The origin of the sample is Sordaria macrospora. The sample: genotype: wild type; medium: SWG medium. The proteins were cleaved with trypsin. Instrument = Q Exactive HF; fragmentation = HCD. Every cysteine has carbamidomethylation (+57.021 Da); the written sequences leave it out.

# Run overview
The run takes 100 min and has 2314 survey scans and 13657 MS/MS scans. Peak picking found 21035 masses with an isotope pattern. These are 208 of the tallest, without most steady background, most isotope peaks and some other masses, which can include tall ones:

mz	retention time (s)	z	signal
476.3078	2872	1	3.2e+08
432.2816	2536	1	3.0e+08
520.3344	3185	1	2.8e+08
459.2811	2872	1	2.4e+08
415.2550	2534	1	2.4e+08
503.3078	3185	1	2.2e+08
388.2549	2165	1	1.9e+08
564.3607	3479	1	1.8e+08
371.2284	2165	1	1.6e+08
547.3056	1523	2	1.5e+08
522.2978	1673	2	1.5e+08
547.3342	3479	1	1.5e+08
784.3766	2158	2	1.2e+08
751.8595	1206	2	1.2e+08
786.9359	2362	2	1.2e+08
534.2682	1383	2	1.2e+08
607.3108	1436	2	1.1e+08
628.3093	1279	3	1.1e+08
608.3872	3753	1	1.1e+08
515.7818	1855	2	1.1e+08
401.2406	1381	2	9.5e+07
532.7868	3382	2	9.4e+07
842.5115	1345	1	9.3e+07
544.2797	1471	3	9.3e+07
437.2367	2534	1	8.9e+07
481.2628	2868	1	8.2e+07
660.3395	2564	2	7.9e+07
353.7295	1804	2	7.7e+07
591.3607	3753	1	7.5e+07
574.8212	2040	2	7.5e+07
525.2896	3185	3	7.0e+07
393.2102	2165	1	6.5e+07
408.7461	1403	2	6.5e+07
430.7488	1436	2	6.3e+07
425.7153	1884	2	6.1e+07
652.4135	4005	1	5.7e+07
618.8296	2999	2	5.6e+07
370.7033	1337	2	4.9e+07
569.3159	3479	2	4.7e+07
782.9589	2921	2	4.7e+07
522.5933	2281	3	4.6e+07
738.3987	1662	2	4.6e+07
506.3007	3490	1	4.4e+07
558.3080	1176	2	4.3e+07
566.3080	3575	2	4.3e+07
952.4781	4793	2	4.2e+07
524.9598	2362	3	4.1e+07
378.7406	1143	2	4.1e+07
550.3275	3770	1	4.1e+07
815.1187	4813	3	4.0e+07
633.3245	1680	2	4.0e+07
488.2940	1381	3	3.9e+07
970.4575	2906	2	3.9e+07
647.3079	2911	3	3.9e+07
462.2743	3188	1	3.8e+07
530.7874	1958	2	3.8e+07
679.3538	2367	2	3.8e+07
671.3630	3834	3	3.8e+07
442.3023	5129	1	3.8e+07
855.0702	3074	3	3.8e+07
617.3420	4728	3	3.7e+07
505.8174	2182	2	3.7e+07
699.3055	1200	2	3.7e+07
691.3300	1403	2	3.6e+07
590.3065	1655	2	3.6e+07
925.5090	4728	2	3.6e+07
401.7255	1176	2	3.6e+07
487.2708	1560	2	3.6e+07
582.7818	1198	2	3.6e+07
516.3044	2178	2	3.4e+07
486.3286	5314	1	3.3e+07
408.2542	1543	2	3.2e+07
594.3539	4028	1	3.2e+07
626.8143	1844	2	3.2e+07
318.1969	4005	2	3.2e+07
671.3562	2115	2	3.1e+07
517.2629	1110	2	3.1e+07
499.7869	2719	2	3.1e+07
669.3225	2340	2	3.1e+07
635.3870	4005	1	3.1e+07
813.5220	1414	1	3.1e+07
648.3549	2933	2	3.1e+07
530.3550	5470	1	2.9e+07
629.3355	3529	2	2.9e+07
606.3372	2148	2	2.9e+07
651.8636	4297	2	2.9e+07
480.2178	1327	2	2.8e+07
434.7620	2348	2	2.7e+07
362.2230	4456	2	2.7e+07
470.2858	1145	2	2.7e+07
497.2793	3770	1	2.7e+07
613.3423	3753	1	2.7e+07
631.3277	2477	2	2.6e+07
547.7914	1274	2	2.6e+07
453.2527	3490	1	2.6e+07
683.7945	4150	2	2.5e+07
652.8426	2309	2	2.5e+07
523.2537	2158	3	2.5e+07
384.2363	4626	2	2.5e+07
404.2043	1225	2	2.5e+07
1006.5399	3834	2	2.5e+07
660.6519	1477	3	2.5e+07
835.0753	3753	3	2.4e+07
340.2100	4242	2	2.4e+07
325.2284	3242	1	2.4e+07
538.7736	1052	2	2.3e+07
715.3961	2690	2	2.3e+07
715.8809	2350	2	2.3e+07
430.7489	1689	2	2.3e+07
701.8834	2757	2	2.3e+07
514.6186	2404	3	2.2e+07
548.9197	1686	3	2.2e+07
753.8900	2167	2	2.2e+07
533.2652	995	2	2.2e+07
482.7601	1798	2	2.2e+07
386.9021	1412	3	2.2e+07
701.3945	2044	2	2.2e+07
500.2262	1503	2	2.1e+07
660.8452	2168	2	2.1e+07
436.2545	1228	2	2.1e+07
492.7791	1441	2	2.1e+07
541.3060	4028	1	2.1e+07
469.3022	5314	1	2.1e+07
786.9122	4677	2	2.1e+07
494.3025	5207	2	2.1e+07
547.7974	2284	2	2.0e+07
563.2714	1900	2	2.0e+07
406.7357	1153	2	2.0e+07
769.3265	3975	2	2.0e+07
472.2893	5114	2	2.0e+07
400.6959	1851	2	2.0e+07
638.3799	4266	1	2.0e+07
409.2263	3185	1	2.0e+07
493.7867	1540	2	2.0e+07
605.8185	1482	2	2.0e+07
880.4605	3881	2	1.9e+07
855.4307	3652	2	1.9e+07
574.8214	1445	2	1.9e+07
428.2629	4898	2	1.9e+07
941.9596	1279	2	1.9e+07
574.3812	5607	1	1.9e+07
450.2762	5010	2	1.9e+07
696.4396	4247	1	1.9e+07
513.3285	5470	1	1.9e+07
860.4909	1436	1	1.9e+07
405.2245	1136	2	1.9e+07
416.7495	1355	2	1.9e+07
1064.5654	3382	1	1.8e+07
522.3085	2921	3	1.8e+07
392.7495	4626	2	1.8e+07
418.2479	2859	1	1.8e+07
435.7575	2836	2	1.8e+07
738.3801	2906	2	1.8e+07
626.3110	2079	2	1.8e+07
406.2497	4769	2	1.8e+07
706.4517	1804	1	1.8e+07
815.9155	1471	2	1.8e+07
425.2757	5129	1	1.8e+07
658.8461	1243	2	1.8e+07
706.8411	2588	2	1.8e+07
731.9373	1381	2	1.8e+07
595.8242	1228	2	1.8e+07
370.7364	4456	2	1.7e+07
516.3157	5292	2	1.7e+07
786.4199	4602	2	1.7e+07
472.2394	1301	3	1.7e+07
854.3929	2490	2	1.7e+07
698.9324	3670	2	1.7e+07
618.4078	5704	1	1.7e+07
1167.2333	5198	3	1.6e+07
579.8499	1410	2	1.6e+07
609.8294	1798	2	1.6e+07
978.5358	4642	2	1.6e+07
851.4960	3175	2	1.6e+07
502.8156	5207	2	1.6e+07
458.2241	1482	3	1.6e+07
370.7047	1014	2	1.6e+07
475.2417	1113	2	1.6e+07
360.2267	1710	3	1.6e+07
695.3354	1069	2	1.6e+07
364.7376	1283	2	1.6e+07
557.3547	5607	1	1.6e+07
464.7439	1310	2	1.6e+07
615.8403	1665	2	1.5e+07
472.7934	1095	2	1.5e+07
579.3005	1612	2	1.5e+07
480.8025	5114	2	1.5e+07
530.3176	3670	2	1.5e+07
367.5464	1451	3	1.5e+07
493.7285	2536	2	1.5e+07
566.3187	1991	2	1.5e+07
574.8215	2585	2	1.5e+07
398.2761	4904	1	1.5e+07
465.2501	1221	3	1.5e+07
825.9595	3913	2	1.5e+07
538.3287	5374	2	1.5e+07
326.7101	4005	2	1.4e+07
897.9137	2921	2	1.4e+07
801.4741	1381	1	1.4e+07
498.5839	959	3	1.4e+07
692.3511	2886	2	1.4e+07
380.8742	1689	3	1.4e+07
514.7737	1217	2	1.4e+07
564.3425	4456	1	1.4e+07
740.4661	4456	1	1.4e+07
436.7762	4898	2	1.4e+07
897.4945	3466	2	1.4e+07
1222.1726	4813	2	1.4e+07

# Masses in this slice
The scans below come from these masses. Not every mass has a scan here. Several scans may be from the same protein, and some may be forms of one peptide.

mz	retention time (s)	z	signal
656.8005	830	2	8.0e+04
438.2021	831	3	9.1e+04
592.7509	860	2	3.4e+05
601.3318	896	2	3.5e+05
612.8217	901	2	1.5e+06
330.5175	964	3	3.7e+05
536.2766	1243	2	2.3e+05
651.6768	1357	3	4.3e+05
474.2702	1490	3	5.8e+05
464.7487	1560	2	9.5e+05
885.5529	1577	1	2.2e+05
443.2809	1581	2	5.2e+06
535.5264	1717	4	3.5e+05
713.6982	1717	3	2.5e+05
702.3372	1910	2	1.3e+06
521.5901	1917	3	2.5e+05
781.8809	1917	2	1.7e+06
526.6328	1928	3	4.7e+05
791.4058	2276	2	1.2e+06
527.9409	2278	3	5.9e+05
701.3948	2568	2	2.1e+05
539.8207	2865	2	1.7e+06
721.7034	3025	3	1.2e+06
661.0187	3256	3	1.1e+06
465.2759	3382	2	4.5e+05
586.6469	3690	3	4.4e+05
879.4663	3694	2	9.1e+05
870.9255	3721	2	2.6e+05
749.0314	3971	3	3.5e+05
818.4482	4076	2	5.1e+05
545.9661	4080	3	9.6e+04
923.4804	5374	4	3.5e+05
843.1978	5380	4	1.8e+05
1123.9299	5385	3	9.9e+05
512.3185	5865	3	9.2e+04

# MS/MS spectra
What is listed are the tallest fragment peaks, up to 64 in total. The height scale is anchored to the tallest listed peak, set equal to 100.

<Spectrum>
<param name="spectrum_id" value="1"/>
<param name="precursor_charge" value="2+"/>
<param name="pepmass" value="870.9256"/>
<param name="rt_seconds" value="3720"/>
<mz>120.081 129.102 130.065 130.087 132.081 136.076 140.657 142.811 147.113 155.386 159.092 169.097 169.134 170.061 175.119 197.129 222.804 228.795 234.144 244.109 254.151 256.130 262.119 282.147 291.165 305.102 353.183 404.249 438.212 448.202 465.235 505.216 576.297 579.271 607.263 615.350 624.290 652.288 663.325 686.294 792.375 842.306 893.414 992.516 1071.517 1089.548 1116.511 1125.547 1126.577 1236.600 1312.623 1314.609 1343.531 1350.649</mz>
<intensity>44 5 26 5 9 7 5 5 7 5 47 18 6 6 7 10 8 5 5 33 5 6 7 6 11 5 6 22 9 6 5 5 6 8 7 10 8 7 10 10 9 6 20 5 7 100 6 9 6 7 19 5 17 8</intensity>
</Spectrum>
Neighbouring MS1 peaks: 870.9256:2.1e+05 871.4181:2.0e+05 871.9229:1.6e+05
Best match: WGFGGFPVTESGDIGSK
Probability correct: 90%
From: Inosine-5'-monophosphate dehydrogenase (SMACR_02848, A0A8S8ZTT4)
Peak assignments: {"imm F": 120.08, "y(1)-H2O": 129.10, "y(1)-NH3": 130.09, "y(1)": 147.11, "imm W": 159.09, "int(PV-CO)": 169.13, "int(PV)": 197.13, "y(2)": 234.14, "b(2)": 244.11, "int(GFG)": 262.12, "y(3)": 291.17, "y(4)": 404.25, "y(9)-H2O^2": 438.21, "b(4)": 448.20, "b(5)": 505.22, "y(6)": 576.30, "a(6)": 624.29, "b(6)": 652.29, "y(7)": 663.33, "y(8)": 792.38, "y(9)": 893.41, "y(11)-H2O": 1071.52, "y(11)": 1089.55, "y(12)": 1236.60, "y(14)": 1350.65}

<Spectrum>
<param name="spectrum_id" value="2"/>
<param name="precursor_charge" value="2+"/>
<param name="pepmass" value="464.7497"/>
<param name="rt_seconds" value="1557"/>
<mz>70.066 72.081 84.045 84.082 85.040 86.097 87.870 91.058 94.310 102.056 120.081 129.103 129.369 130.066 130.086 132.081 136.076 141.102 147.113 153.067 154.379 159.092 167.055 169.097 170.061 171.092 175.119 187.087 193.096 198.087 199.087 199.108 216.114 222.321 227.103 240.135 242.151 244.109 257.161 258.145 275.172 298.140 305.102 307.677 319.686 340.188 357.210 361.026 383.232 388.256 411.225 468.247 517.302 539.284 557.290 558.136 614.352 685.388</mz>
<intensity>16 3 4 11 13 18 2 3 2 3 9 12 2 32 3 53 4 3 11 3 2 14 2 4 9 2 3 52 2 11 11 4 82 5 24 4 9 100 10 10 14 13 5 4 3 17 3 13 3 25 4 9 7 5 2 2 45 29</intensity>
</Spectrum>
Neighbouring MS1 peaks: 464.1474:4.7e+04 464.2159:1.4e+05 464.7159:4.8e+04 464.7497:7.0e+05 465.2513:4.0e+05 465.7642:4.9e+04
Best match: GWAPELQK
Probability correct: 99%
From: UV excision repair protein RAD23 (SMACR_02013, A0A8S8ZUM0)
Peak assignments: {"imm P": 70.07, "imm E-H2O": 84.05, "imm K-NH3": 84.08, "imm L/I": 86.10, "imm E": 102.06, "y(1)-H2O": 129.10, "y(1)-NH3": 130.09, "int(AP-CO)": 141.10, "y(1)": 147.11, "imm W": 159.09, "int(AP)": 169.10, "int(PE-CO)": 199.11, "a(2)": 216.11, "int(PE)": 227.10, "int(LQ)": 242.15, "b(2)": 244.11, "y(2)-H2O": 257.16, "y(2)-NH3": 258.15, "y(2)": 275.17, "int(APE)": 298.14, "y(5)^2": 307.68, "int(PEL)": 340.19, "y(3)": 388.26, "int(APEL)": 411.23, "int(PELQ)": 468.25, "y(4)": 517.30, "y(5)": 614.35, "y(6)": 685.39}

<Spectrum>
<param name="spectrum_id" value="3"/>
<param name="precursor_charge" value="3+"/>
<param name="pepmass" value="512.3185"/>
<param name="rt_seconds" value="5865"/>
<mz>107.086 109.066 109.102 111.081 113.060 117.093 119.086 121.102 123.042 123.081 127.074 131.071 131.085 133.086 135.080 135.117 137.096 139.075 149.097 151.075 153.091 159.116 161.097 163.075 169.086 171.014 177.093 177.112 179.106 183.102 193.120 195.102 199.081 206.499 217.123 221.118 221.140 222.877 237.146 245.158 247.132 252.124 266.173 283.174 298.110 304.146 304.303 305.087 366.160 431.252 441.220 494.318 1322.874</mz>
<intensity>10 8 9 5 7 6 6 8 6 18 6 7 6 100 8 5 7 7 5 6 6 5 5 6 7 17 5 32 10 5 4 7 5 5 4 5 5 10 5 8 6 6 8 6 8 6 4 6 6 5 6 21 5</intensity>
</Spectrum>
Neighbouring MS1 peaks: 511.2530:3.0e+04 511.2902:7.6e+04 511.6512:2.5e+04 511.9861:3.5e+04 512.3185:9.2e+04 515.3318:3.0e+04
Best match: no peptide assigned

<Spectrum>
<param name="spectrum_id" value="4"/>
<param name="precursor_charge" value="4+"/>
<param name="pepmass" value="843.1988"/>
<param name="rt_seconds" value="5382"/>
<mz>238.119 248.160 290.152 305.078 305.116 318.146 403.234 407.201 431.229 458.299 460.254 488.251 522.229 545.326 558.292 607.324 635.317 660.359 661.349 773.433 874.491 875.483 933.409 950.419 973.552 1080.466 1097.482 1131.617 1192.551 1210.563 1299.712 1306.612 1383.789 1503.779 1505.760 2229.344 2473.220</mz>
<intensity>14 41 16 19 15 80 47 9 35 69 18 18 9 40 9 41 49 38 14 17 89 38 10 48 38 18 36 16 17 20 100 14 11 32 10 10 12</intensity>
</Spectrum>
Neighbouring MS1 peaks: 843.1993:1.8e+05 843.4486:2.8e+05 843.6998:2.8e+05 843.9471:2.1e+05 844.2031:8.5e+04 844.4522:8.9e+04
Best match: TQGGLTYNDFLLLPGYIGFPASAVTLDSPITK
Probability correct: 90%
From: Inosine-5'-monophosphate dehydrogenase (SMACR_02848, A0A8S8ZTT4)
Peak assignments: {"y(2)": 248.16, "int(PGY)": 318.15, "int(LPGY)": 431.23, "y(4)": 458.30, "int(PGYIG)": 488.25, "y(5)": 545.33, "b(6)": 558.29, "int(PGYIGF)": 635.32, "y(6)": 660.36, "y(7)": 773.43, "y(8)": 874.49, "b(9)-NH3": 933.41, "b(9)": 950.42, "y(9)": 973.55, "b(10)-NH3": 1080.47, "b(10)": 1097.48, "y(11)": 1131.62, "b(11)-H2O": 1192.55, "b(11)": 1210.56, "y(13)": 1299.71, "b(12)-NH3": 1306.61, "y(15)": 1503.78}

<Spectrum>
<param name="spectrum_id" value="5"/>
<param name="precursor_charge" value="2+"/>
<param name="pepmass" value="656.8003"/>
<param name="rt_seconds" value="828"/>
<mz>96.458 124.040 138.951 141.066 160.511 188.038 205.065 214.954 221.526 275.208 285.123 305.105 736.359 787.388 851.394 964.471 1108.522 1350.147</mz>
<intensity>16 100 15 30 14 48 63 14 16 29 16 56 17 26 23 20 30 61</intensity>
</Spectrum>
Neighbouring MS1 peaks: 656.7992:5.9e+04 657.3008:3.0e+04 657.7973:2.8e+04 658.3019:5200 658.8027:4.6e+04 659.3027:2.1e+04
Best match: GM(+15.99)GSIDAM(+15.99)QDKK
Probability correct: 90%
From: Inosine-5'-monophosphate dehydrogenase (SMACR_02848, A0A8S8ZTT4)
Peak assignments: {"b(2)-CH4SO": 141.07, "b(2)": 205.07, "y(2)": 275.21, "y(6)": 736.36, "y(7)-CH4SO": 787.39, "y(7)": 851.39, "y(8)": 964.47, "y(10)": 1108.52}

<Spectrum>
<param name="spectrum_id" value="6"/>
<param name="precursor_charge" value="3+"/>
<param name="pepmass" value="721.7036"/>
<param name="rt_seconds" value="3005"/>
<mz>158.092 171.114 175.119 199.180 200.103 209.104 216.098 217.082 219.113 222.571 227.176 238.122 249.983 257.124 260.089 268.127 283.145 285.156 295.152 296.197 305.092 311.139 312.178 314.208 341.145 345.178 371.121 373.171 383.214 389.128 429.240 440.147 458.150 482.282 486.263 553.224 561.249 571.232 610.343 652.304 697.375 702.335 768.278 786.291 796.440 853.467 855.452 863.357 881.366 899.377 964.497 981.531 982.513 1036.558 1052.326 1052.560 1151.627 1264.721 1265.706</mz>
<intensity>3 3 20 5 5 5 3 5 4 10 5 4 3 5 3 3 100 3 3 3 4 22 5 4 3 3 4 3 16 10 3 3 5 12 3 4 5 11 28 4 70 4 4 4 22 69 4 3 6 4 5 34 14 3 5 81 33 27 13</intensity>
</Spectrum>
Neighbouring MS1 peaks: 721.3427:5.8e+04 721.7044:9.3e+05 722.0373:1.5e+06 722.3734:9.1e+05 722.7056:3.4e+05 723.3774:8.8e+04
Best match: YFSEGDSILVAQGVSGAVAHR
Probability correct: 99%
From: Inosine-5'-monophosphate dehydrogenase (SMACR_02848, A0A8S8ZTT4)
Peak assignments: {"y(1)-NH3": 158.09, "int(VA)": 171.11, "y(1)": 175.12, "int(IL-CO)": 199.18, "int(AQ)": 200.10, "int(AH)": 209.10, "int(SGA)": 216.10, "int(SE)": 217.08, "int(IL)": 227.18, "int(AQG)": 257.12, "int(GDS)": 260.09, "a(2)": 283.15, "int(QGV)": 285.16, "y(2)-NH3": 295.15, "int(SIL-H2O)": 296.20, "b(2)": 311.14, "y(2)": 312.18, "int(SIL)": 314.21, "int(GDSI)": 373.17, "y(3)": 383.21, "int(SEGD)": 389.13, "y(4)": 482.28, "y(6)": 610.34, "y(7)": 697.38, "b(7)-H2O": 768.28, "b(7)": 786.29, "y(8)": 796.44, "y(9)": 853.47, "b(8)-H2O": 881.37, "b(8)": 899.38, "y(10)-NH3": 964.50, "y(10)": 981.53, "y(11)": 1052.56, "y(12)": 1151.63, "y(13)": 1264.72}

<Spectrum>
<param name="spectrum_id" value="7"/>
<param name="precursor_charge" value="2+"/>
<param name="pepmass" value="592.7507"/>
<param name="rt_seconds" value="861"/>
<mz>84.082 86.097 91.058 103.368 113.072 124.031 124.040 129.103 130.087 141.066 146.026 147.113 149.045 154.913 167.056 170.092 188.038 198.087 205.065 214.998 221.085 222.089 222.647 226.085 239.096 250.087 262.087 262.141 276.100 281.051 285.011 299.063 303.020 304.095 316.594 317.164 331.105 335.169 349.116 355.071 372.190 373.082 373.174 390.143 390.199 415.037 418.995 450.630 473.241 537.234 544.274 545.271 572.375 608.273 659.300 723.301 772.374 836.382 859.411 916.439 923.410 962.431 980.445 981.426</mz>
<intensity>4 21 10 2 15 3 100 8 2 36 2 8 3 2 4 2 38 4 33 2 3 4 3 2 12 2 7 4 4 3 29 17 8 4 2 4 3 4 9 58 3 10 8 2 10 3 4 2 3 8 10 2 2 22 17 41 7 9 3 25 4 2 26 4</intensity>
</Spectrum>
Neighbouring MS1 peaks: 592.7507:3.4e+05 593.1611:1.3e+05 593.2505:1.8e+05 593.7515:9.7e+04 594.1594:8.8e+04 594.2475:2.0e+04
Compared with scan 5, this peptide measures about 128.10 Da lighter. Shared peaks include scan 5's b(2). Shifted by that mass: that scan's y(2) to 147.11 (y(1) here), y(6) to 608.27 (y(5) here), y(7) to 723.30 (y(6) here), y(8) to 836.38 (y(7) here), y(10) to 980.45 (y(9) here).
Best match: GM(+15.99)GSIDAM(+15.99)QDK
Probability correct: 99%
From: Inosine-5'-monophosphate dehydrogenase (SMACR_02848, A0A8S8ZTT4)
Peak assignments: {"imm K-NH3": 84.08, "imm L/I": 86.10, "y(1)-H2O": 129.10, "y(1)-NH3": 130.09, "b(2)-CH4SO": 141.07, "y(1)": 147.11, "b(3)-CH4SO": 198.09, "b(2)": 205.07, "b(3)": 262.09, "y(2)": 262.14, "b(4)-H2O": 331.11, "b(4)": 349.12, "y(3)-H2O": 372.19, "y(3)-NH3": 373.17, "y(3)": 390.20, "y(4)": 537.23, "y(5)-CH4SO": 544.27, "y(5)": 608.27, "y(6)-CH4SO": 659.30, "y(6)": 723.30, "y(7)": 836.38, "y(9)-CH4SO": 916.44, "y(8)": 923.41, "y(9)-H2O": 962.43, "y(9)": 980.45}

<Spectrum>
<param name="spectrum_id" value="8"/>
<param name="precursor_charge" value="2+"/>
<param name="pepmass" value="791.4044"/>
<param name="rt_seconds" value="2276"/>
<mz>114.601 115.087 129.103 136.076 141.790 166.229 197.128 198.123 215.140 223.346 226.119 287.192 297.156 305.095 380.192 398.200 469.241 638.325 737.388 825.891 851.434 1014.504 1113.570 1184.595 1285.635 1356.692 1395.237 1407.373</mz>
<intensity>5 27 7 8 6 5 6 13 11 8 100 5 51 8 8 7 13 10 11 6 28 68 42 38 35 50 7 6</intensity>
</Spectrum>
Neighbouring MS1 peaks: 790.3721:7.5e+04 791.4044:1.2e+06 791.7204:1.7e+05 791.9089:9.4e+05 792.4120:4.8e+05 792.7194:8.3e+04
Best match: PQATAVYNVSSFAAR
Probability correct: 99%
From: Inosine-5'-monophosphate dehydrogenase (SMACR_02848, A0A8S8ZTT4)
Peak assignments: {"imm Y": 136.08, "a(2)": 198.12, "b(2)": 226.12, "b(3)": 297.16, "b(4)-H2O": 380.19, "b(4)": 398.20, "b(5)": 469.24, "y(6)": 638.33, "y(7)": 737.39, "y(8)": 851.43, "y(9)": 1014.50, "y(10)": 1113.57, "y(11)": 1184.60, "y(12)": 1285.64, "y(13)": 1356.69}

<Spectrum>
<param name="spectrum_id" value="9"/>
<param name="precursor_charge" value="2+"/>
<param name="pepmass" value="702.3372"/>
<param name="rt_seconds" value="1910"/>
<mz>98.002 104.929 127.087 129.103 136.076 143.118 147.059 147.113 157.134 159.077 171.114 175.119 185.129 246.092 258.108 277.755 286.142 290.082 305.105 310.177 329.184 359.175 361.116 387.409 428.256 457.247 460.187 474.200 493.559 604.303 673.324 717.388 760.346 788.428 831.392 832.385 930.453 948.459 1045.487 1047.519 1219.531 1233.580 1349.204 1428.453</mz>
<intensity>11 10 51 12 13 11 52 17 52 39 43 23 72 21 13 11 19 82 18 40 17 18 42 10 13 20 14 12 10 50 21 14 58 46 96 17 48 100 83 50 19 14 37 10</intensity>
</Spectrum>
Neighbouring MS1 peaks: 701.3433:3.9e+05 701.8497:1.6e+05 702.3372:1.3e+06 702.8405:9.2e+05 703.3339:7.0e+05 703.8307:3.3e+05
Best match: none found

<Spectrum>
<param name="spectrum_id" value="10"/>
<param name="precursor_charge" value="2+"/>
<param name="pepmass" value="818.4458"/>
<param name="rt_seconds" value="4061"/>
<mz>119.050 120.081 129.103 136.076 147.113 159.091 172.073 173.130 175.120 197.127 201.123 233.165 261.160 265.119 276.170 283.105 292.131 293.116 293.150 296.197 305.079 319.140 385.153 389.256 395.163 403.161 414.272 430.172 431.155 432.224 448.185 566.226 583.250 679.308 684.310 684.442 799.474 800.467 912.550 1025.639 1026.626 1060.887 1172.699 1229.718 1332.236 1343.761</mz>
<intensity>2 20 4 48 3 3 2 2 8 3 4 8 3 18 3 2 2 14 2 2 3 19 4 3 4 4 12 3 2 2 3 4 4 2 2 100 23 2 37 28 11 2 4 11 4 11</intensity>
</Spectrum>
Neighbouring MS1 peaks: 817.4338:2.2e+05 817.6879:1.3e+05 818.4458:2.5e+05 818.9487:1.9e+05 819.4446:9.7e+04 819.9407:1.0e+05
Best match: YENGFILDPVVITR
Probability correct: 99%
From: Inosine-5'-monophosphate dehydrogenase (SMACR_02848, A0A8S8ZTT4)
Peak assignments: {"imm F": 120.08, "imm Y": 136.08, "int(NG)": 172.07, "y(1)": 175.12, "int(PV)": 197.13, "int(FI-CO)": 233.17, "int(FI)": 261.16, "a(2)": 265.12, "y(2)": 276.17, "b(2)": 293.12, "int(PVV)": 296.20, "int(NGF)": 319.14, "y(3)": 389.26, "int(NGFI)": 432.22, "int(ENGF)": 448.19, "y(6)": 684.44, "y(7)": 799.47, "y(8)": 912.55, "y(9)": 1025.64, "y(10)": 1172.70, "y(11)": 1229.72, "y(12)": 1343.76}

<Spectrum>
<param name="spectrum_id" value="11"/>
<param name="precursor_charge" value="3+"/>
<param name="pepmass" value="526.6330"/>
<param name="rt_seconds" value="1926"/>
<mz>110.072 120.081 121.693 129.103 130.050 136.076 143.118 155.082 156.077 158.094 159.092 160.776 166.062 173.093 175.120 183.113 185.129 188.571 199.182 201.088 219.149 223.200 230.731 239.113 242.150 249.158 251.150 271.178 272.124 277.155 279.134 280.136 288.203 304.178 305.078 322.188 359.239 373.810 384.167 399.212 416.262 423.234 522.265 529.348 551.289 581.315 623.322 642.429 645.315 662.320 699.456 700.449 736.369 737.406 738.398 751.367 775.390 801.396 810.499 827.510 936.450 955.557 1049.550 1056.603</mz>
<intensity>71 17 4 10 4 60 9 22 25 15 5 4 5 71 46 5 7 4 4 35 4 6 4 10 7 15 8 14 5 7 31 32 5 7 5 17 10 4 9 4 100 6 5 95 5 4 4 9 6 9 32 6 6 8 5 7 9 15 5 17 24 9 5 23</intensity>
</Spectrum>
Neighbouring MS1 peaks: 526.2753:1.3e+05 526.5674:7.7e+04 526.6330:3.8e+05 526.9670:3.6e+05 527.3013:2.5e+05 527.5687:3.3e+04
Best match: AEAIHTQQGLLGALR
Probability correct: 99%
From: sphingolipid C(9)-methyltransferase (SMACR_02133, A0A8S8ZW78)
Peak assignments: {"imm H": 110.07, "y(1)-NH3": 158.09, "a(2)": 173.09, "y(1)": 175.12, "int(AI)": 185.13, "b(2)": 201.09, "int(HT)": 239.11, "int(LGA)": 242.15, "int(IH)": 251.15, "y(2)-NH3": 271.18, "b(3)": 272.12, "y(2)": 288.20, "int(AIH)": 322.19, "y(3)": 359.24, "y(4)": 416.26, "int(AIHT)": 423.23, "b(5)": 522.27, "y(5)": 529.35, "b(6)": 623.32, "y(6)": 642.43, "y(7)": 699.46, "b(7)": 751.37, "y(8)-NH3": 810.50, "y(8)": 827.51, "b(9)": 936.45, "y(9)": 955.56, "b(10)": 1049.55, "y(10)": 1056.60}

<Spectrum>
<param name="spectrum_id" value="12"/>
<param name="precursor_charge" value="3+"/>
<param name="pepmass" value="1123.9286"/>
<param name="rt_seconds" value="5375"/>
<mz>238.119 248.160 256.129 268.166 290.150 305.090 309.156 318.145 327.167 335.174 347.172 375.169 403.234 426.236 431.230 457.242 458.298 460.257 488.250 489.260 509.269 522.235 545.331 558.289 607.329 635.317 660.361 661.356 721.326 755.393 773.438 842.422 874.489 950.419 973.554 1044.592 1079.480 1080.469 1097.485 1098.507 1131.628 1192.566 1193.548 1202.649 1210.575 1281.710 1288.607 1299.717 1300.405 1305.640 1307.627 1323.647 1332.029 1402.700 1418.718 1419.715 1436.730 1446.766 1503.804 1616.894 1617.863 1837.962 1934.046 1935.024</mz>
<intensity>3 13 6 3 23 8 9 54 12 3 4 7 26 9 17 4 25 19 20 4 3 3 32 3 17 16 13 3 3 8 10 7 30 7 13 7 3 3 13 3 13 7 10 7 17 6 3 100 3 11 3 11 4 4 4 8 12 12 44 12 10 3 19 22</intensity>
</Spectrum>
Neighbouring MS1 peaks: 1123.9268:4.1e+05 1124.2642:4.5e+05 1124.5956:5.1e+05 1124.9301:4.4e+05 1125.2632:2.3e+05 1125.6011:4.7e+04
The same neutral mass as scan 4, at another charge and at about the same time. The peaks in common include scan 4's y(5), y(6), y(7), y(8), y(9), y(11), y(13) and y(15).
Best match: TQGGLTYNDFLLLPGYIGFPASAVTLDSPITK
Probability correct: 99%
From: Inosine-5'-monophosphate dehydrogenase (SMACR_02848, A0A8S8ZTT4)
Peak assignments: {"int(PAS-H2O)": 238.12, "y(2)": 248.16, "int(PAS)": 256.13, "int(LPG)": 268.17, "int(PGY)": 318.15, "int(PASA)": 327.17, "int(PASAV)": 426.24, "int(LPGY)": 431.23, "b(5)": 457.24, "y(4)": 458.30, "int(PGYIG)": 488.25, "y(5)": 545.33, "b(6)": 558.29, "int(PGYIGF)": 635.32, "y(6)": 660.36, "y(7)": 773.44, "y(8)": 874.49, "b(9)": 950.42, "y(9)": 973.55, "y(10)": 1044.59, "b(10)-H2O": 1079.48, "b(10)-NH3": 1080.47, "b(10)": 1097.49, "y(11)": 1131.63, "b(11)-H2O": 1192.57, "b(11)-NH3": 1193.55, "y(12)": 1202.65, "b(11)": 1210.58, "y(13)-H2O": 1281.71, "y(13)": 1299.72, "b(12)-H2O": 1305.64, "b(12)": 1323.65, "b(13)-H2O": 1418.72, "b(13)-NH3": 1419.72, "b(13)": 1436.73, "y(14)": 1446.77, "y(15)": 1503.80, "y(16)": 1616.89, "y(19)": 1934.05}

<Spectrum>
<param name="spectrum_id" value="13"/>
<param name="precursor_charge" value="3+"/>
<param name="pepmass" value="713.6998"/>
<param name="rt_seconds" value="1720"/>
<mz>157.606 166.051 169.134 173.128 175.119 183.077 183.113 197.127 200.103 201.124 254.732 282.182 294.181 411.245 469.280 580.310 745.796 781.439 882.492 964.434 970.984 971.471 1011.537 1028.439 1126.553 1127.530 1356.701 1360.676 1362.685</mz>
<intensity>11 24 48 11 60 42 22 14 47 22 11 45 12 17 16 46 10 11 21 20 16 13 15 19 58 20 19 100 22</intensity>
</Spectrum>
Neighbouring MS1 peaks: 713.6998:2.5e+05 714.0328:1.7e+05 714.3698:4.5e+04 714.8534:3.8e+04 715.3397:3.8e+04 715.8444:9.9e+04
Best match: AQPPVSAQPHDETAWIHVR
Probability correct: 99%
From: K Homology domain-containing protein (SMACR_04885, A0A8S8ZYY1)
Peak assignments: {"int(PV-CO)": 169.13, "y(1)": 175.12, "b(2)-NH3": 183.08, "int(PV)": 197.13, "b(2)": 200.10, "int(PPV)": 294.18, "y(3)": 411.25, "b(6)": 580.31, "y(6)": 781.44, "y(7)": 882.49, "y(8)": 1011.54, "y(9)": 1126.55, "y(11)": 1360.68}

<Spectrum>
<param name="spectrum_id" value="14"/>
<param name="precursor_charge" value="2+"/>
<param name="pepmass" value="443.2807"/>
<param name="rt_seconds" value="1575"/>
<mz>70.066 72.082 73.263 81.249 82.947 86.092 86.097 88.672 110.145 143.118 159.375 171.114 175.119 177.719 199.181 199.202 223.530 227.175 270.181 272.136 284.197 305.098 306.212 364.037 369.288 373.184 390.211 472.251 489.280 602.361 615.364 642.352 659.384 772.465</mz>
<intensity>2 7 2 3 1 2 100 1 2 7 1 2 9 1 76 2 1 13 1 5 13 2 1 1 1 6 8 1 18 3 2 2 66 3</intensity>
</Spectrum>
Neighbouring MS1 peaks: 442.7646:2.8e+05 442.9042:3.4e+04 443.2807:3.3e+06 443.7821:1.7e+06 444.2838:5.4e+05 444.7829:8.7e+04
Best match: LIGIVTNR
Probability correct: 99%
From: Inosine-5'-monophosphate dehydrogenase (SMACR_02848, A0A8S8ZTT4)
Peak assignments: {"imm V": 72.08, "imm L/I": 86.10, "int(IG-CO)": 143.12, "int(IG)": 171.11, "y(1)": 175.12, "a(2)": 199.18, "b(2)": 227.18, "int(GIV)": 270.18, "y(2)-NH3": 272.14, "b(3)": 284.20, "y(3)-NH3": 373.18, "y(3)": 390.21, "y(4)-NH3": 472.25, "y(4)": 489.28, "y(5)": 602.36, "y(6)-NH3": 642.35, "y(6)": 659.38, "y(7)": 772.47}

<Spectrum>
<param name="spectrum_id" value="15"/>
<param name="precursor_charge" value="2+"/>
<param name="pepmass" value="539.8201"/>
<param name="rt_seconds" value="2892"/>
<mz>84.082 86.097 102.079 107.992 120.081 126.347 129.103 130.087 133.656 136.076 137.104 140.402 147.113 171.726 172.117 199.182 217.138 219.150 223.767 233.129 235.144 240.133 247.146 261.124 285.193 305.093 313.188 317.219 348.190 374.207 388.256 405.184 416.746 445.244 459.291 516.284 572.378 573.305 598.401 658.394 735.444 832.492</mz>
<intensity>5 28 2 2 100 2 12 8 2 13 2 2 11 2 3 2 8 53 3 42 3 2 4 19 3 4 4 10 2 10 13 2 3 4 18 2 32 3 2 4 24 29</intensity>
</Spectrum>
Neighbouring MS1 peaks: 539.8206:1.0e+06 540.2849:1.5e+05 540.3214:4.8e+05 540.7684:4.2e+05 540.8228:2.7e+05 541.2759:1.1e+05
Best match: FVPYLAAGLK
Probability correct: 99%
From: Inosine-5'-monophosphate dehydrogenase (SMACR_02848, A0A8S8ZTT4)
Peak assignments: {"imm K-NH3": 84.08, "imm L/I": 86.10, "imm F": 120.08, "y(1)-H2O": 129.10, "y(1)-NH3": 130.09, "imm Y": 136.08, "y(1)": 147.11, "a(2)": 219.15, "int(PY-CO)": 233.13, "b(2)": 247.15, "int(PY)": 261.12, "int(LAAG)": 313.19, "y(3)": 317.22, "int(YLA)": 348.19, "int(PYL)": 374.21, "y(4)": 388.26, "y(8)^2": 416.75, "int(PYLA)": 445.24, "y(5)": 459.29, "int(PYLAA)": 516.28, "y(6)": 572.38, "int(PYLAAG)": 573.31, "y(7)": 735.44, "y(8)": 832.49}

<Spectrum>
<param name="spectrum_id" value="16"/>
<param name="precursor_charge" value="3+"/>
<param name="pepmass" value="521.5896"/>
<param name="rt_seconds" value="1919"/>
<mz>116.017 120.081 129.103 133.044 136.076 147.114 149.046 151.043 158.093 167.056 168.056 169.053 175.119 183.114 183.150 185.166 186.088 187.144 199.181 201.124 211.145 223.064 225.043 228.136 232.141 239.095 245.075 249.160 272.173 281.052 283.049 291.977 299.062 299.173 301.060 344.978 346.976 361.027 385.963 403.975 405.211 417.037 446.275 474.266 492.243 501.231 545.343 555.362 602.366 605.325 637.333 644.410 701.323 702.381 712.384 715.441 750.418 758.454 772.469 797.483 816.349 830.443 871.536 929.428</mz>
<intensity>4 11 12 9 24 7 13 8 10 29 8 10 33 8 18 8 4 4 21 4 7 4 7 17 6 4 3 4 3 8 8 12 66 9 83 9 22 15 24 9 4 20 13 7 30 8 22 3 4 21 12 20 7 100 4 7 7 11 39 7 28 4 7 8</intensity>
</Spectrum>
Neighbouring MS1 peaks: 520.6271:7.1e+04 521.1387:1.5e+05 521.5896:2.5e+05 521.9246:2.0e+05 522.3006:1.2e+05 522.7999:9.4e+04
Best match: LNASDSCLPLSTER
Probability correct: 99%
From: K Homology domain-containing protein (SMACR_04885, A0A8S8ZYY1)
Peak assignments: {"imm C(cam)": 133.04, "y(1)-NH3": 158.09, "y(1)": 175.12, "b(2)": 228.14, "b(3)": 299.17, "y(3)": 405.21, "y(4)": 492.24, "b(5)": 501.23, "y(5)": 605.33, "y(6)": 702.38}

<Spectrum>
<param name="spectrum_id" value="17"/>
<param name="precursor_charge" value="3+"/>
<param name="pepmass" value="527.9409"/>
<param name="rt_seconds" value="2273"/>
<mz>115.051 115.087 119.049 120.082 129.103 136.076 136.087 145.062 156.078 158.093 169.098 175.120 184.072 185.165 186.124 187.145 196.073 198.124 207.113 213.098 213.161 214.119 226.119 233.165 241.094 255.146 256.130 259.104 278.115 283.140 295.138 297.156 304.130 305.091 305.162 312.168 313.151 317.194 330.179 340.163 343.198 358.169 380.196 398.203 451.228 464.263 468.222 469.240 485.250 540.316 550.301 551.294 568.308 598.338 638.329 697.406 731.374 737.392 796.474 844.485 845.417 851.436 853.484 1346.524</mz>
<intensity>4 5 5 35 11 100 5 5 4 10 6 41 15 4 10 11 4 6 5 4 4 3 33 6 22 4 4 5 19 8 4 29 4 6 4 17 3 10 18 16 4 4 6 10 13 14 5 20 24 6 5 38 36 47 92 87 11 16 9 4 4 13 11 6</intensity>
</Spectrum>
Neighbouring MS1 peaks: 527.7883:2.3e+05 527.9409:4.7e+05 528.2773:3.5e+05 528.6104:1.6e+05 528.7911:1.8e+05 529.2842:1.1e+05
Same neutral mass as scan 8, at another charge and at about the same time. Shared peaks include scan 8's b(2), b(3), b(4), b(5), y(6), y(7) and y(8).
Best match: PQATAVYNVSSFAAR
Probability correct: 99%
From: Inosine-5'-monophosphate dehydrogenase (SMACR_02848, A0A8S8ZTT4)
Peak assignments: {"imm F": 120.08, "imm Y": 136.08, "y(1)-NH3": 158.09, "y(1)": 175.12, "int(NV-CO)": 186.12, "a(2)": 198.12, "int(NV)": 214.12, "b(2)": 226.12, "int(YN)": 278.12, "b(3)": 297.16, "y(3)": 317.19, "int(ATAV)": 343.20, "b(4)-H2O": 380.20, "b(4)": 398.20, "b(5)-H2O": 451.23, "y(4)": 464.26, "b(5)": 469.24, "a(6)": 540.32, "b(6)-H2O": 550.30, "y(5)": 551.29, "b(6)": 568.31, "y(6)": 638.33, "b(7)": 731.37, "y(7)": 737.39, "b(8)": 845.42, "y(8)": 851.44}

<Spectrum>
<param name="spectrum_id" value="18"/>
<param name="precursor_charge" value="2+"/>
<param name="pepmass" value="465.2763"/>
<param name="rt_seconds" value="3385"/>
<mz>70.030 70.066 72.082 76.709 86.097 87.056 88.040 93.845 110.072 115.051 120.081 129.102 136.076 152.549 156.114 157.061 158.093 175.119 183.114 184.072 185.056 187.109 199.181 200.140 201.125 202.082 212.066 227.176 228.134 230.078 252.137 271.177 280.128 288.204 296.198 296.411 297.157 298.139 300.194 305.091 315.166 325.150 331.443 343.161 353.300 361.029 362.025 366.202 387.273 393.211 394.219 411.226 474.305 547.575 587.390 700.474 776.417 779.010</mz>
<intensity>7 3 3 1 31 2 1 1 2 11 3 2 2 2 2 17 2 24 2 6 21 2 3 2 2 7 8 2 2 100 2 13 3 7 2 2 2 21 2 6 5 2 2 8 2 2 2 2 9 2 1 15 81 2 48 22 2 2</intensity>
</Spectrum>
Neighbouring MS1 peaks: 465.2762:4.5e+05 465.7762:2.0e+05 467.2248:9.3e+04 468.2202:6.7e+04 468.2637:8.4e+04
Best match: NLVESVLR
Probability correct: 95%
From: Mmc1 C-terminal domain-containing protein (SMACR_03100, A0A8S8ZHW4)
Peak assignments: {"imm V": 72.08, "imm L/I": 86.10, "a(1)": 87.06, "y(1)-NH3": 158.09, "y(1)": 175.12, "a(2)": 200.14, "b(2)": 228.13, "y(2)-NH3": 271.18, "y(2)": 288.20, "int(SVL)": 300.19, "y(3)": 387.27, "y(4)": 474.31}

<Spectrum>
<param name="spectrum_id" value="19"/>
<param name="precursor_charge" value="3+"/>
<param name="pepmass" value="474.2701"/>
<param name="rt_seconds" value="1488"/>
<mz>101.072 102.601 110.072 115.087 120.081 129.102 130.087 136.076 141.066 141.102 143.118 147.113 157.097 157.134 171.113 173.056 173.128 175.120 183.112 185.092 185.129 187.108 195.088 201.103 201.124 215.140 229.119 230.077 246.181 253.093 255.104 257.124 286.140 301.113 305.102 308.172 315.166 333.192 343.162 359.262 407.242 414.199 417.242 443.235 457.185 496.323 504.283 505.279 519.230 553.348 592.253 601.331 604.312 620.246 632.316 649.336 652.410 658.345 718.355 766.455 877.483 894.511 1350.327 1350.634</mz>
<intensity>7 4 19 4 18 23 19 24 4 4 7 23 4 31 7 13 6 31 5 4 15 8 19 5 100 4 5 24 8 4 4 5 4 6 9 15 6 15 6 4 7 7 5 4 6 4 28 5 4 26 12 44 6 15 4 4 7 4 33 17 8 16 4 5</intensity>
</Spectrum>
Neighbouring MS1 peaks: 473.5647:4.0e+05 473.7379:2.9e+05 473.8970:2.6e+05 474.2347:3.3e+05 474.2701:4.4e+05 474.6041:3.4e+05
Best match: IADGGIQNVGHIVK
Probability correct: 99%
From: Inosine-5'-monophosphate dehydrogenase (SMACR_02848, A0A8S8ZTT4)
Peak assignments: {"imm Q": 101.07, "imm H": 110.07, "y(1)-H2O": 129.10, "y(1)-NH3": 130.09, "y(1)": 147.11, "a(2)": 157.13, "b(2)": 185.13, "int(DGG)": 230.08, "y(2)": 246.18, "int(ADGG)": 301.11, "int(GHI)": 308.17, "int(DGGI)": 343.16, "y(3)": 359.26, "int(VGHI)": 407.24, "b(5)": 414.20, "y(4)": 496.32, "y(5)": 553.35, "y(6)": 652.41, "y(7)": 766.46, "y(8)-NH3": 877.48, "y(8)": 894.51}

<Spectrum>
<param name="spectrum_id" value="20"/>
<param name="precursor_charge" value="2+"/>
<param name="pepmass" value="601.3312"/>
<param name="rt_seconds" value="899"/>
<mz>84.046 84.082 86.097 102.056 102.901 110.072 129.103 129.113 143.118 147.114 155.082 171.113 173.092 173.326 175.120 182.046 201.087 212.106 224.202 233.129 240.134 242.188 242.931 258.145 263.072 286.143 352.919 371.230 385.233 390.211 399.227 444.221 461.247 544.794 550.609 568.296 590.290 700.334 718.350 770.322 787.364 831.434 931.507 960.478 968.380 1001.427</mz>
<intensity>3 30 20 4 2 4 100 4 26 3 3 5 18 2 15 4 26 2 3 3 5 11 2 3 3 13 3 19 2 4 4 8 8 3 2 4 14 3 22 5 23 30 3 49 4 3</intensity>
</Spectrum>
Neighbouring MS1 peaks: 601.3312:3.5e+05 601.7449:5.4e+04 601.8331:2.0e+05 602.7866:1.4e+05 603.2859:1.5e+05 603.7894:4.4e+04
Best match: IKEIQEASGAR
Probability correct: 99%
From: K Homology domain-containing protein (SMACR_04885, A0A8S8ZYY1)
Peak assignments: {"imm E-H2O": 84.05, "imm K-NH3": 84.08, "imm L/I": 86.10, "imm E": 102.06, "imm R": 129.11, "y(1)": 175.12, "b(2)": 242.19, "b(3)": 371.23, "y(4)": 390.21, "y(5)-NH3": 444.22, "y(5)": 461.25, "y(10)^2": 544.79, "y(6)": 590.29, "y(7)-H2O": 700.33, "y(7)": 718.35, "y(8)": 831.43, "y(9)": 960.48}

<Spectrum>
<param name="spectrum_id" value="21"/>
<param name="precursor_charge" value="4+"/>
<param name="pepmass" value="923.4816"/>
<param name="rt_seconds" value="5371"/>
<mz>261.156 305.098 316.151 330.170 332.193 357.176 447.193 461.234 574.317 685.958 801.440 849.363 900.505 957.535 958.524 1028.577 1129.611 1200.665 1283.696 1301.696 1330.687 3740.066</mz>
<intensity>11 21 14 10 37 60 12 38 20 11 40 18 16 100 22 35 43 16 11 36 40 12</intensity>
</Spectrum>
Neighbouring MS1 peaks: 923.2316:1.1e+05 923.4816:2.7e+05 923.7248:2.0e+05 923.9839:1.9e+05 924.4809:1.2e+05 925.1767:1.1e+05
Best match: DIQFETDLDKPVSEVMVTDLITATAGVNLLEANK at M+1
Probability correct: 90%
From: Inosine-5'-monophosphate dehydrogenase (SMACR_02848, A0A8S8ZTT4)
Peak assignments: {"y(2)": 261.16, "int(VSE)": 316.15, "y(3)": 332.19, "b(3)": 357.18, "int(SEVM)": 447.19, "y(4)": 461.23, "y(5)": 574.32, "y(7)": 801.44, "b(7)": 849.36, "y(8)": 900.51, "y(9)": 957.54, "y(10)": 1028.58, "y(11)": 1129.61, "y(12)": 1200.67, "y(13)-H2O": 1283.70, "y(13)": 1301.70}

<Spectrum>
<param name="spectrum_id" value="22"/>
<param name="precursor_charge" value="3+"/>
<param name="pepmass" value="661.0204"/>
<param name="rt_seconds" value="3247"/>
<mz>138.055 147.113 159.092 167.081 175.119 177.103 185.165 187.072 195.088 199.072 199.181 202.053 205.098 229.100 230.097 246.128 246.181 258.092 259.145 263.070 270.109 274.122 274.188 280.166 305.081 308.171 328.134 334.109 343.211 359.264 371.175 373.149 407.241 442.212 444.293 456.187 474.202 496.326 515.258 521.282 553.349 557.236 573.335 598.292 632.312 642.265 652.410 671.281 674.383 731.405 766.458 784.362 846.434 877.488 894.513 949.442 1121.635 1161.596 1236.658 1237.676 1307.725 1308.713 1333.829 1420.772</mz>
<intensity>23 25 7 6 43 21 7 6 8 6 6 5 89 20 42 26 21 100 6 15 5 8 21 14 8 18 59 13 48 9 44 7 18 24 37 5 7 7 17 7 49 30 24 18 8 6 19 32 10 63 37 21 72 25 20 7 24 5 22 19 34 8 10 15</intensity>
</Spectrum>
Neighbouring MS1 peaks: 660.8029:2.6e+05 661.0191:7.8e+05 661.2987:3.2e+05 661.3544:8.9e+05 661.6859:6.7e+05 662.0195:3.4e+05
Compared with scan 19, the neutral mass is about 560.25 Da heavier. The peaks in common include that scan's y(1), y(2), y(3), y(4), y(5), y(6), y(7) and y(8).
Best match: FGVPCIADGGIQNVGHIVK
Probability correct: 99%
From: Inosine-5'-monophosphate dehydrogenase (SMACR_02848, A0A8S8ZTT4)
Peak assignments: {"y(1)": 147.11, "a(2)": 177.10, "b(2)": 205.10, "y(2)": 246.18, "int(GHI)": 308.17, "y(3)": 359.26, "int(PCI)": 371.18, "int(VGHI)": 407.24, "int(PCIA)": 442.21, "y(4)": 496.33, "y(5)": 553.35, "int(PCIAD)": 557.24, "y(6)": 652.41, "y(7)": 766.46, "y(8)-NH3": 877.49, "y(8)": 894.51, "y(11)": 1121.64, "y(12)": 1236.66, "y(13)": 1307.73, "y(14)": 1420.77}

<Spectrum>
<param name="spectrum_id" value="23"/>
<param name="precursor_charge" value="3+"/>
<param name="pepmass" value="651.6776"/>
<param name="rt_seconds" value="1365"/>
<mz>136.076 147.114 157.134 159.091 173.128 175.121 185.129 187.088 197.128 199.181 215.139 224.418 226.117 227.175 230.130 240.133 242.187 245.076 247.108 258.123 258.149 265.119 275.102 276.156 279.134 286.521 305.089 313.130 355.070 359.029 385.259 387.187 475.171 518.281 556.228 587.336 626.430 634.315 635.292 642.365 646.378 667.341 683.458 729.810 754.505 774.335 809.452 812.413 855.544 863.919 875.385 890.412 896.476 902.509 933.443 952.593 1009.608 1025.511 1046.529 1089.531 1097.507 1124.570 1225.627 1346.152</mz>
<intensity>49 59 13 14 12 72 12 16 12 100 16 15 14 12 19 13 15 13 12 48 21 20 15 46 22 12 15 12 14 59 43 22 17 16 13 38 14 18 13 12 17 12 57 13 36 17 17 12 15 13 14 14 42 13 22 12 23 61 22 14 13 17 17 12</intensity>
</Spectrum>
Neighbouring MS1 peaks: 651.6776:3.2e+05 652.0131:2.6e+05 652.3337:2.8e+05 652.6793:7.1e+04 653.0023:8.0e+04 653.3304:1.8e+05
Best match: ILKDEETVESYKIEEK
Probability correct: 99%
From: UV excision repair protein RAD23 (SMACR_02013, A0A8S8ZUM0)
Peak assignments: {"imm Y": 136.08, "y(1)": 147.11, "a(2)": 199.18, "b(2)": 227.18, "y(2)-H2O": 258.15, "y(2)": 276.16, "y(3)-H2O": 387.19, "y(4)": 518.28, "y(5)": 646.38, "y(6)": 809.45, "b(7)-NH3": 812.41, "y(14)^2": 863.92, "y(7)": 896.48, "y(8)": 1025.51, "y(9)": 1124.57, "y(10)": 1225.63}

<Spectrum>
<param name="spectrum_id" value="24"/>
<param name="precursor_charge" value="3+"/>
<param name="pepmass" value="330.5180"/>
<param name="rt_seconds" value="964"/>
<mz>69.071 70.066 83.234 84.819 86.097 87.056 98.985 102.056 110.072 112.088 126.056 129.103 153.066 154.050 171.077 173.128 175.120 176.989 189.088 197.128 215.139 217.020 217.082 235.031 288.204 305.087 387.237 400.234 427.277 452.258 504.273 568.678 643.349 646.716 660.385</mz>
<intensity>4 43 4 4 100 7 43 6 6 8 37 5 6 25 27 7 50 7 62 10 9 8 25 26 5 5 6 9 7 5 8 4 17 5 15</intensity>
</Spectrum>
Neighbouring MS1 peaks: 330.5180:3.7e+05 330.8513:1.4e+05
Best match: ESLRESLR
Probability correct: 90%
From: Uncharacterized protein (SMACR_06505, A0A8S8ZI42)
Peak assignments: {"imm L/I": 86.10, "a(1)": 102.06, "imm R-NH3": 112.09, "y(1)": 175.12, "a(2)": 189.09, "b(2)": 217.08, "y(2)": 288.20, "y(6)^2": 387.24, "y(4)": 504.27, "y(5)-NH3": 643.35, "y(5)": 660.39}

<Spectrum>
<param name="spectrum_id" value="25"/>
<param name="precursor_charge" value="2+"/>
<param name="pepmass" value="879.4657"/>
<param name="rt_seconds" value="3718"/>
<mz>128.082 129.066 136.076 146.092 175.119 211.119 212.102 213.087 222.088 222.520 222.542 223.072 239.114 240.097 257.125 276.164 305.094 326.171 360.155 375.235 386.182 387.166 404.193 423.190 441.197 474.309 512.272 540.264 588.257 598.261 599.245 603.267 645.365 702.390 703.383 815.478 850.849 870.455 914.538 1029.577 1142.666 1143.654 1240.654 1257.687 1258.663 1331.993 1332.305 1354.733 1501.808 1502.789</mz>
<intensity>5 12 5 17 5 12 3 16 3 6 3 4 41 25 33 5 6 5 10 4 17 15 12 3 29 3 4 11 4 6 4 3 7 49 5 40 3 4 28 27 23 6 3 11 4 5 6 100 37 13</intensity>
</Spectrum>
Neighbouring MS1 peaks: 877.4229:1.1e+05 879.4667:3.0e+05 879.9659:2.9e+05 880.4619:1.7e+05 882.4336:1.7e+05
Best match: QQFPDLDVIGGNVVTR
Probability correct: 99%
From: Inosine-5'-monophosphate dehydrogenase (SMACR_02848, A0A8S8ZTT4)
Peak assignments: {"y(1)": 175.12, "int(PD)": 213.09, "b(2)-H2O": 239.11, "b(2)-NH3": 240.10, "b(2)": 257.13, "y(2)": 276.16, "int(PDL)": 326.17, "int(FPD)": 360.16, "y(3)": 375.24, "b(3)-H2O": 386.18, "b(3)-NH3": 387.17, "b(3)": 404.19, "int(PDLD)": 441.20, "y(4)": 474.31, "int(PDLDV)": 540.26, "b(5)-H2O": 598.26, "b(5)-NH3": 599.25, "y(6)": 645.37, "y(7)": 702.39, "y(8)": 815.48, "prec-H2O^2": 870.46, "y(9)": 914.54, "y(10)": 1029.58, "y(11)": 1142.67, "y(12)-NH3": 1240.65, "y(12)": 1257.69, "y(13)": 1354.73, "y(14)": 1501.81}

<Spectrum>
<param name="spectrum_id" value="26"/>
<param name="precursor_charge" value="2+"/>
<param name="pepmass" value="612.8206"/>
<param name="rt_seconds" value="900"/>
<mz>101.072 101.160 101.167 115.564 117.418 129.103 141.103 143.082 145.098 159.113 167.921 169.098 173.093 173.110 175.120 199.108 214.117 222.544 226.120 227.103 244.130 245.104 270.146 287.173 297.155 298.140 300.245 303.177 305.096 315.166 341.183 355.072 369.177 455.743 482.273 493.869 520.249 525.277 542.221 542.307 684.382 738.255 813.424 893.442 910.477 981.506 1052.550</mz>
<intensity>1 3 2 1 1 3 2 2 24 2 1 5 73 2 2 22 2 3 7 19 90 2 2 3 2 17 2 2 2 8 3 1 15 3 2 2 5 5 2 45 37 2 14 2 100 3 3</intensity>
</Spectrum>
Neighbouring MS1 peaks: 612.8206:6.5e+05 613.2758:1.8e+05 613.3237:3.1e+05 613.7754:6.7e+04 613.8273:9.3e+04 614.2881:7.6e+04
Best match: TAAAPEAAPAAGAR
Probability correct: 99%
From: UV excision repair protein RAD23 (SMACR_02013, A0A8S8ZUM0)
Peak assignments: {"int(AP-CO)": 141.10, "int(AA)": 143.08, "a(2)": 145.10, "int(AP)": 169.10, "b(2)": 173.09, "y(1)": 175.12, "int(PE-CO)": 199.11, "int(AAA)": 214.12, "b(3)-H2O": 226.12, "int(PE)": 227.10, "b(3)": 244.13, "a(4)": 287.17, "b(4)-H2O": 297.16, "int(APE)": 298.14, "y(3)": 303.18, "b(4)": 315.17, "int(AAPE)": 369.18, "y(10)^2": 455.74, "y(6)-NH3": 525.28, "y(6)": 542.31, "y(8)": 684.38, "y(9)": 813.42, "y(10)-NH3": 893.44, "y(10)": 910.48, "y(11)": 981.51, "y(12)": 1052.55}

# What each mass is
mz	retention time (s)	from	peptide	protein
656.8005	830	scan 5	GM(+15.99)GSIDAM(+15.99)QDKK	Inosine-5'-monophosphate dehydrogenase (A0A8S8ZTT4)
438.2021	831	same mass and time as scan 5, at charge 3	GM(+15.99)GSIDAM(+15.99)QDKK	Inosine-5'-monophosphate dehydrogenase (A0A8S8ZTT4)
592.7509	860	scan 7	GM(+15.99)GSIDAM(+15.99)QDK	Inosine-5'-monophosphate dehydrogenase (A0A8S8ZTT4)
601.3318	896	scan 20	IKEIQEASGAR	K Homology domain-containing protein (A0A8S8ZYY1)
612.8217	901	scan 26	TAAAPEAAPAAGAR	UV excision repair protein RAD23 (A0A8S8ZUM0)
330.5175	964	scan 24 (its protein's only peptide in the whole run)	ESLRESLR	Uncharacterized protein (A0A8S8ZI42) (rests on one peptide)
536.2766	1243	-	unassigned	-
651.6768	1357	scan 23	ILKDEETVESYKIEEK	UV excision repair protein RAD23 (A0A8S8ZUM0)
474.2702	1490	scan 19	IADGGIQNVGHIVK	Inosine-5'-monophosphate dehydrogenase (A0A8S8ZTT4)
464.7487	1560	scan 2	GWAPELQK	UV excision repair protein RAD23 (A0A8S8ZUM0)
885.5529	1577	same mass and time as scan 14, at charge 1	LIGIVTNR	Inosine-5'-monophosphate dehydrogenase (A0A8S8ZTT4)
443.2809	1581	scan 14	LIGIVTNR	Inosine-5'-monophosphate dehydrogenase (A0A8S8ZTT4)
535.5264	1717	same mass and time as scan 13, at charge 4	AQPPVSAQPHDETAWIHVR	K Homology domain-containing protein (A0A8S8ZYY1)
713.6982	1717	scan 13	AQPPVSAQPHDETAWIHVR	K Homology domain-containing protein (A0A8S8ZYY1)
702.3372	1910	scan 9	unassigned	-
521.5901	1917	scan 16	LNASDSCLPLSTER	K Homology domain-containing protein (A0A8S8ZYY1)
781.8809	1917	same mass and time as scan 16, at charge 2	LNASDSCLPLSTER	K Homology domain-containing protein (A0A8S8ZYY1)
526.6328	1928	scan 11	AEAIHTQQGLLGALR	sphingolipid C(9)-methyltransferase (A0A8S8ZW78)
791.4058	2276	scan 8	PQATAVYNVSSFAAR	Inosine-5'-monophosphate dehydrogenase (A0A8S8ZTT4)
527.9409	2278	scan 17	PQATAVYNVSSFAAR	Inosine-5'-monophosphate dehydrogenase (A0A8S8ZTT4)
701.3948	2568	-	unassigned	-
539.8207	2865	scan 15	FVPYLAAGLK	Inosine-5'-monophosphate dehydrogenase (A0A8S8ZTT4)
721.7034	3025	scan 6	YFSEGDSILVAQGVSGAVAHR	Inosine-5'-monophosphate dehydrogenase (A0A8S8ZTT4)
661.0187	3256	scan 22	FGVPCIADGGIQNVGHIVK	Inosine-5'-monophosphate dehydrogenase (A0A8S8ZTT4)
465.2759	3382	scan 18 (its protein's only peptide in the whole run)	NLVESVLR	Mmc1 C-terminal domain-containing protein (A0A8S8ZHW4) (rests on one peptide)
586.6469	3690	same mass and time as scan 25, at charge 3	QQFPDLDVIGGNVVTR	Inosine-5'-monophosphate dehydrogenase (A0A8S8ZTT4)
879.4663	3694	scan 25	QQFPDLDVIGGNVVTR	Inosine-5'-monophosphate dehydrogenase (A0A8S8ZTT4)
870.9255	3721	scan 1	WGFGGFPVTESGDIGSK	Inosine-5'-monophosphate dehydrogenase (A0A8S8ZTT4)
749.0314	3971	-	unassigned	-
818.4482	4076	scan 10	YENGFILDPVVITR	Inosine-5'-monophosphate dehydrogenase (A0A8S8ZTT4)
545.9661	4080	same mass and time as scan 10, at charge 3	YENGFILDPVVITR	Inosine-5'-monophosphate dehydrogenase (A0A8S8ZTT4)
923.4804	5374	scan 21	DIQFETDLDKPVSEVMVTDLITATAGVNLLEANK at M+1	Inosine-5'-monophosphate dehydrogenase (A0A8S8ZTT4)
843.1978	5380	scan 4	TQGGLTYNDFLLLPGYIGFPASAVTLDSPITK	Inosine-5'-monophosphate dehydrogenase (A0A8S8ZTT4)
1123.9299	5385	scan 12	TQGGLTYNDFLLLPGYIGFPASAVTLDSPITK	Inosine-5'-monophosphate dehydrogenase (A0A8S8ZTT4)
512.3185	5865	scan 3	unassigned	-

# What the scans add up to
- Scans 1, 4, 5, 6, 7, 8, 10, 12, 14, 15, 17, 19, 21, 22 and 25: 13 peptides of Inosine-5'-monophosphate dehydrogenase (SMACR_02848, A0A8S8ZTT4). These scans cover residues 38-69, 122-135, 149-207, 301-316, 351-384, 423-434, 452-472 and 478-487 of its 536 residues.
- Scans 2, 23 and 26: 3 peptides of UV excision repair protein RAD23 (SMACR_02013, A0A8S8ZUM0). These scans cover residues 35-42, 49-64 and 127-140 of its 395 residues.
- Scans 13, 16 and 20: 3 peptides of K Homology domain-containing protein (SMACR_04885, A0A8S8ZYY1). These scans cover residues 110-128 and 230-254 of its 481 residues.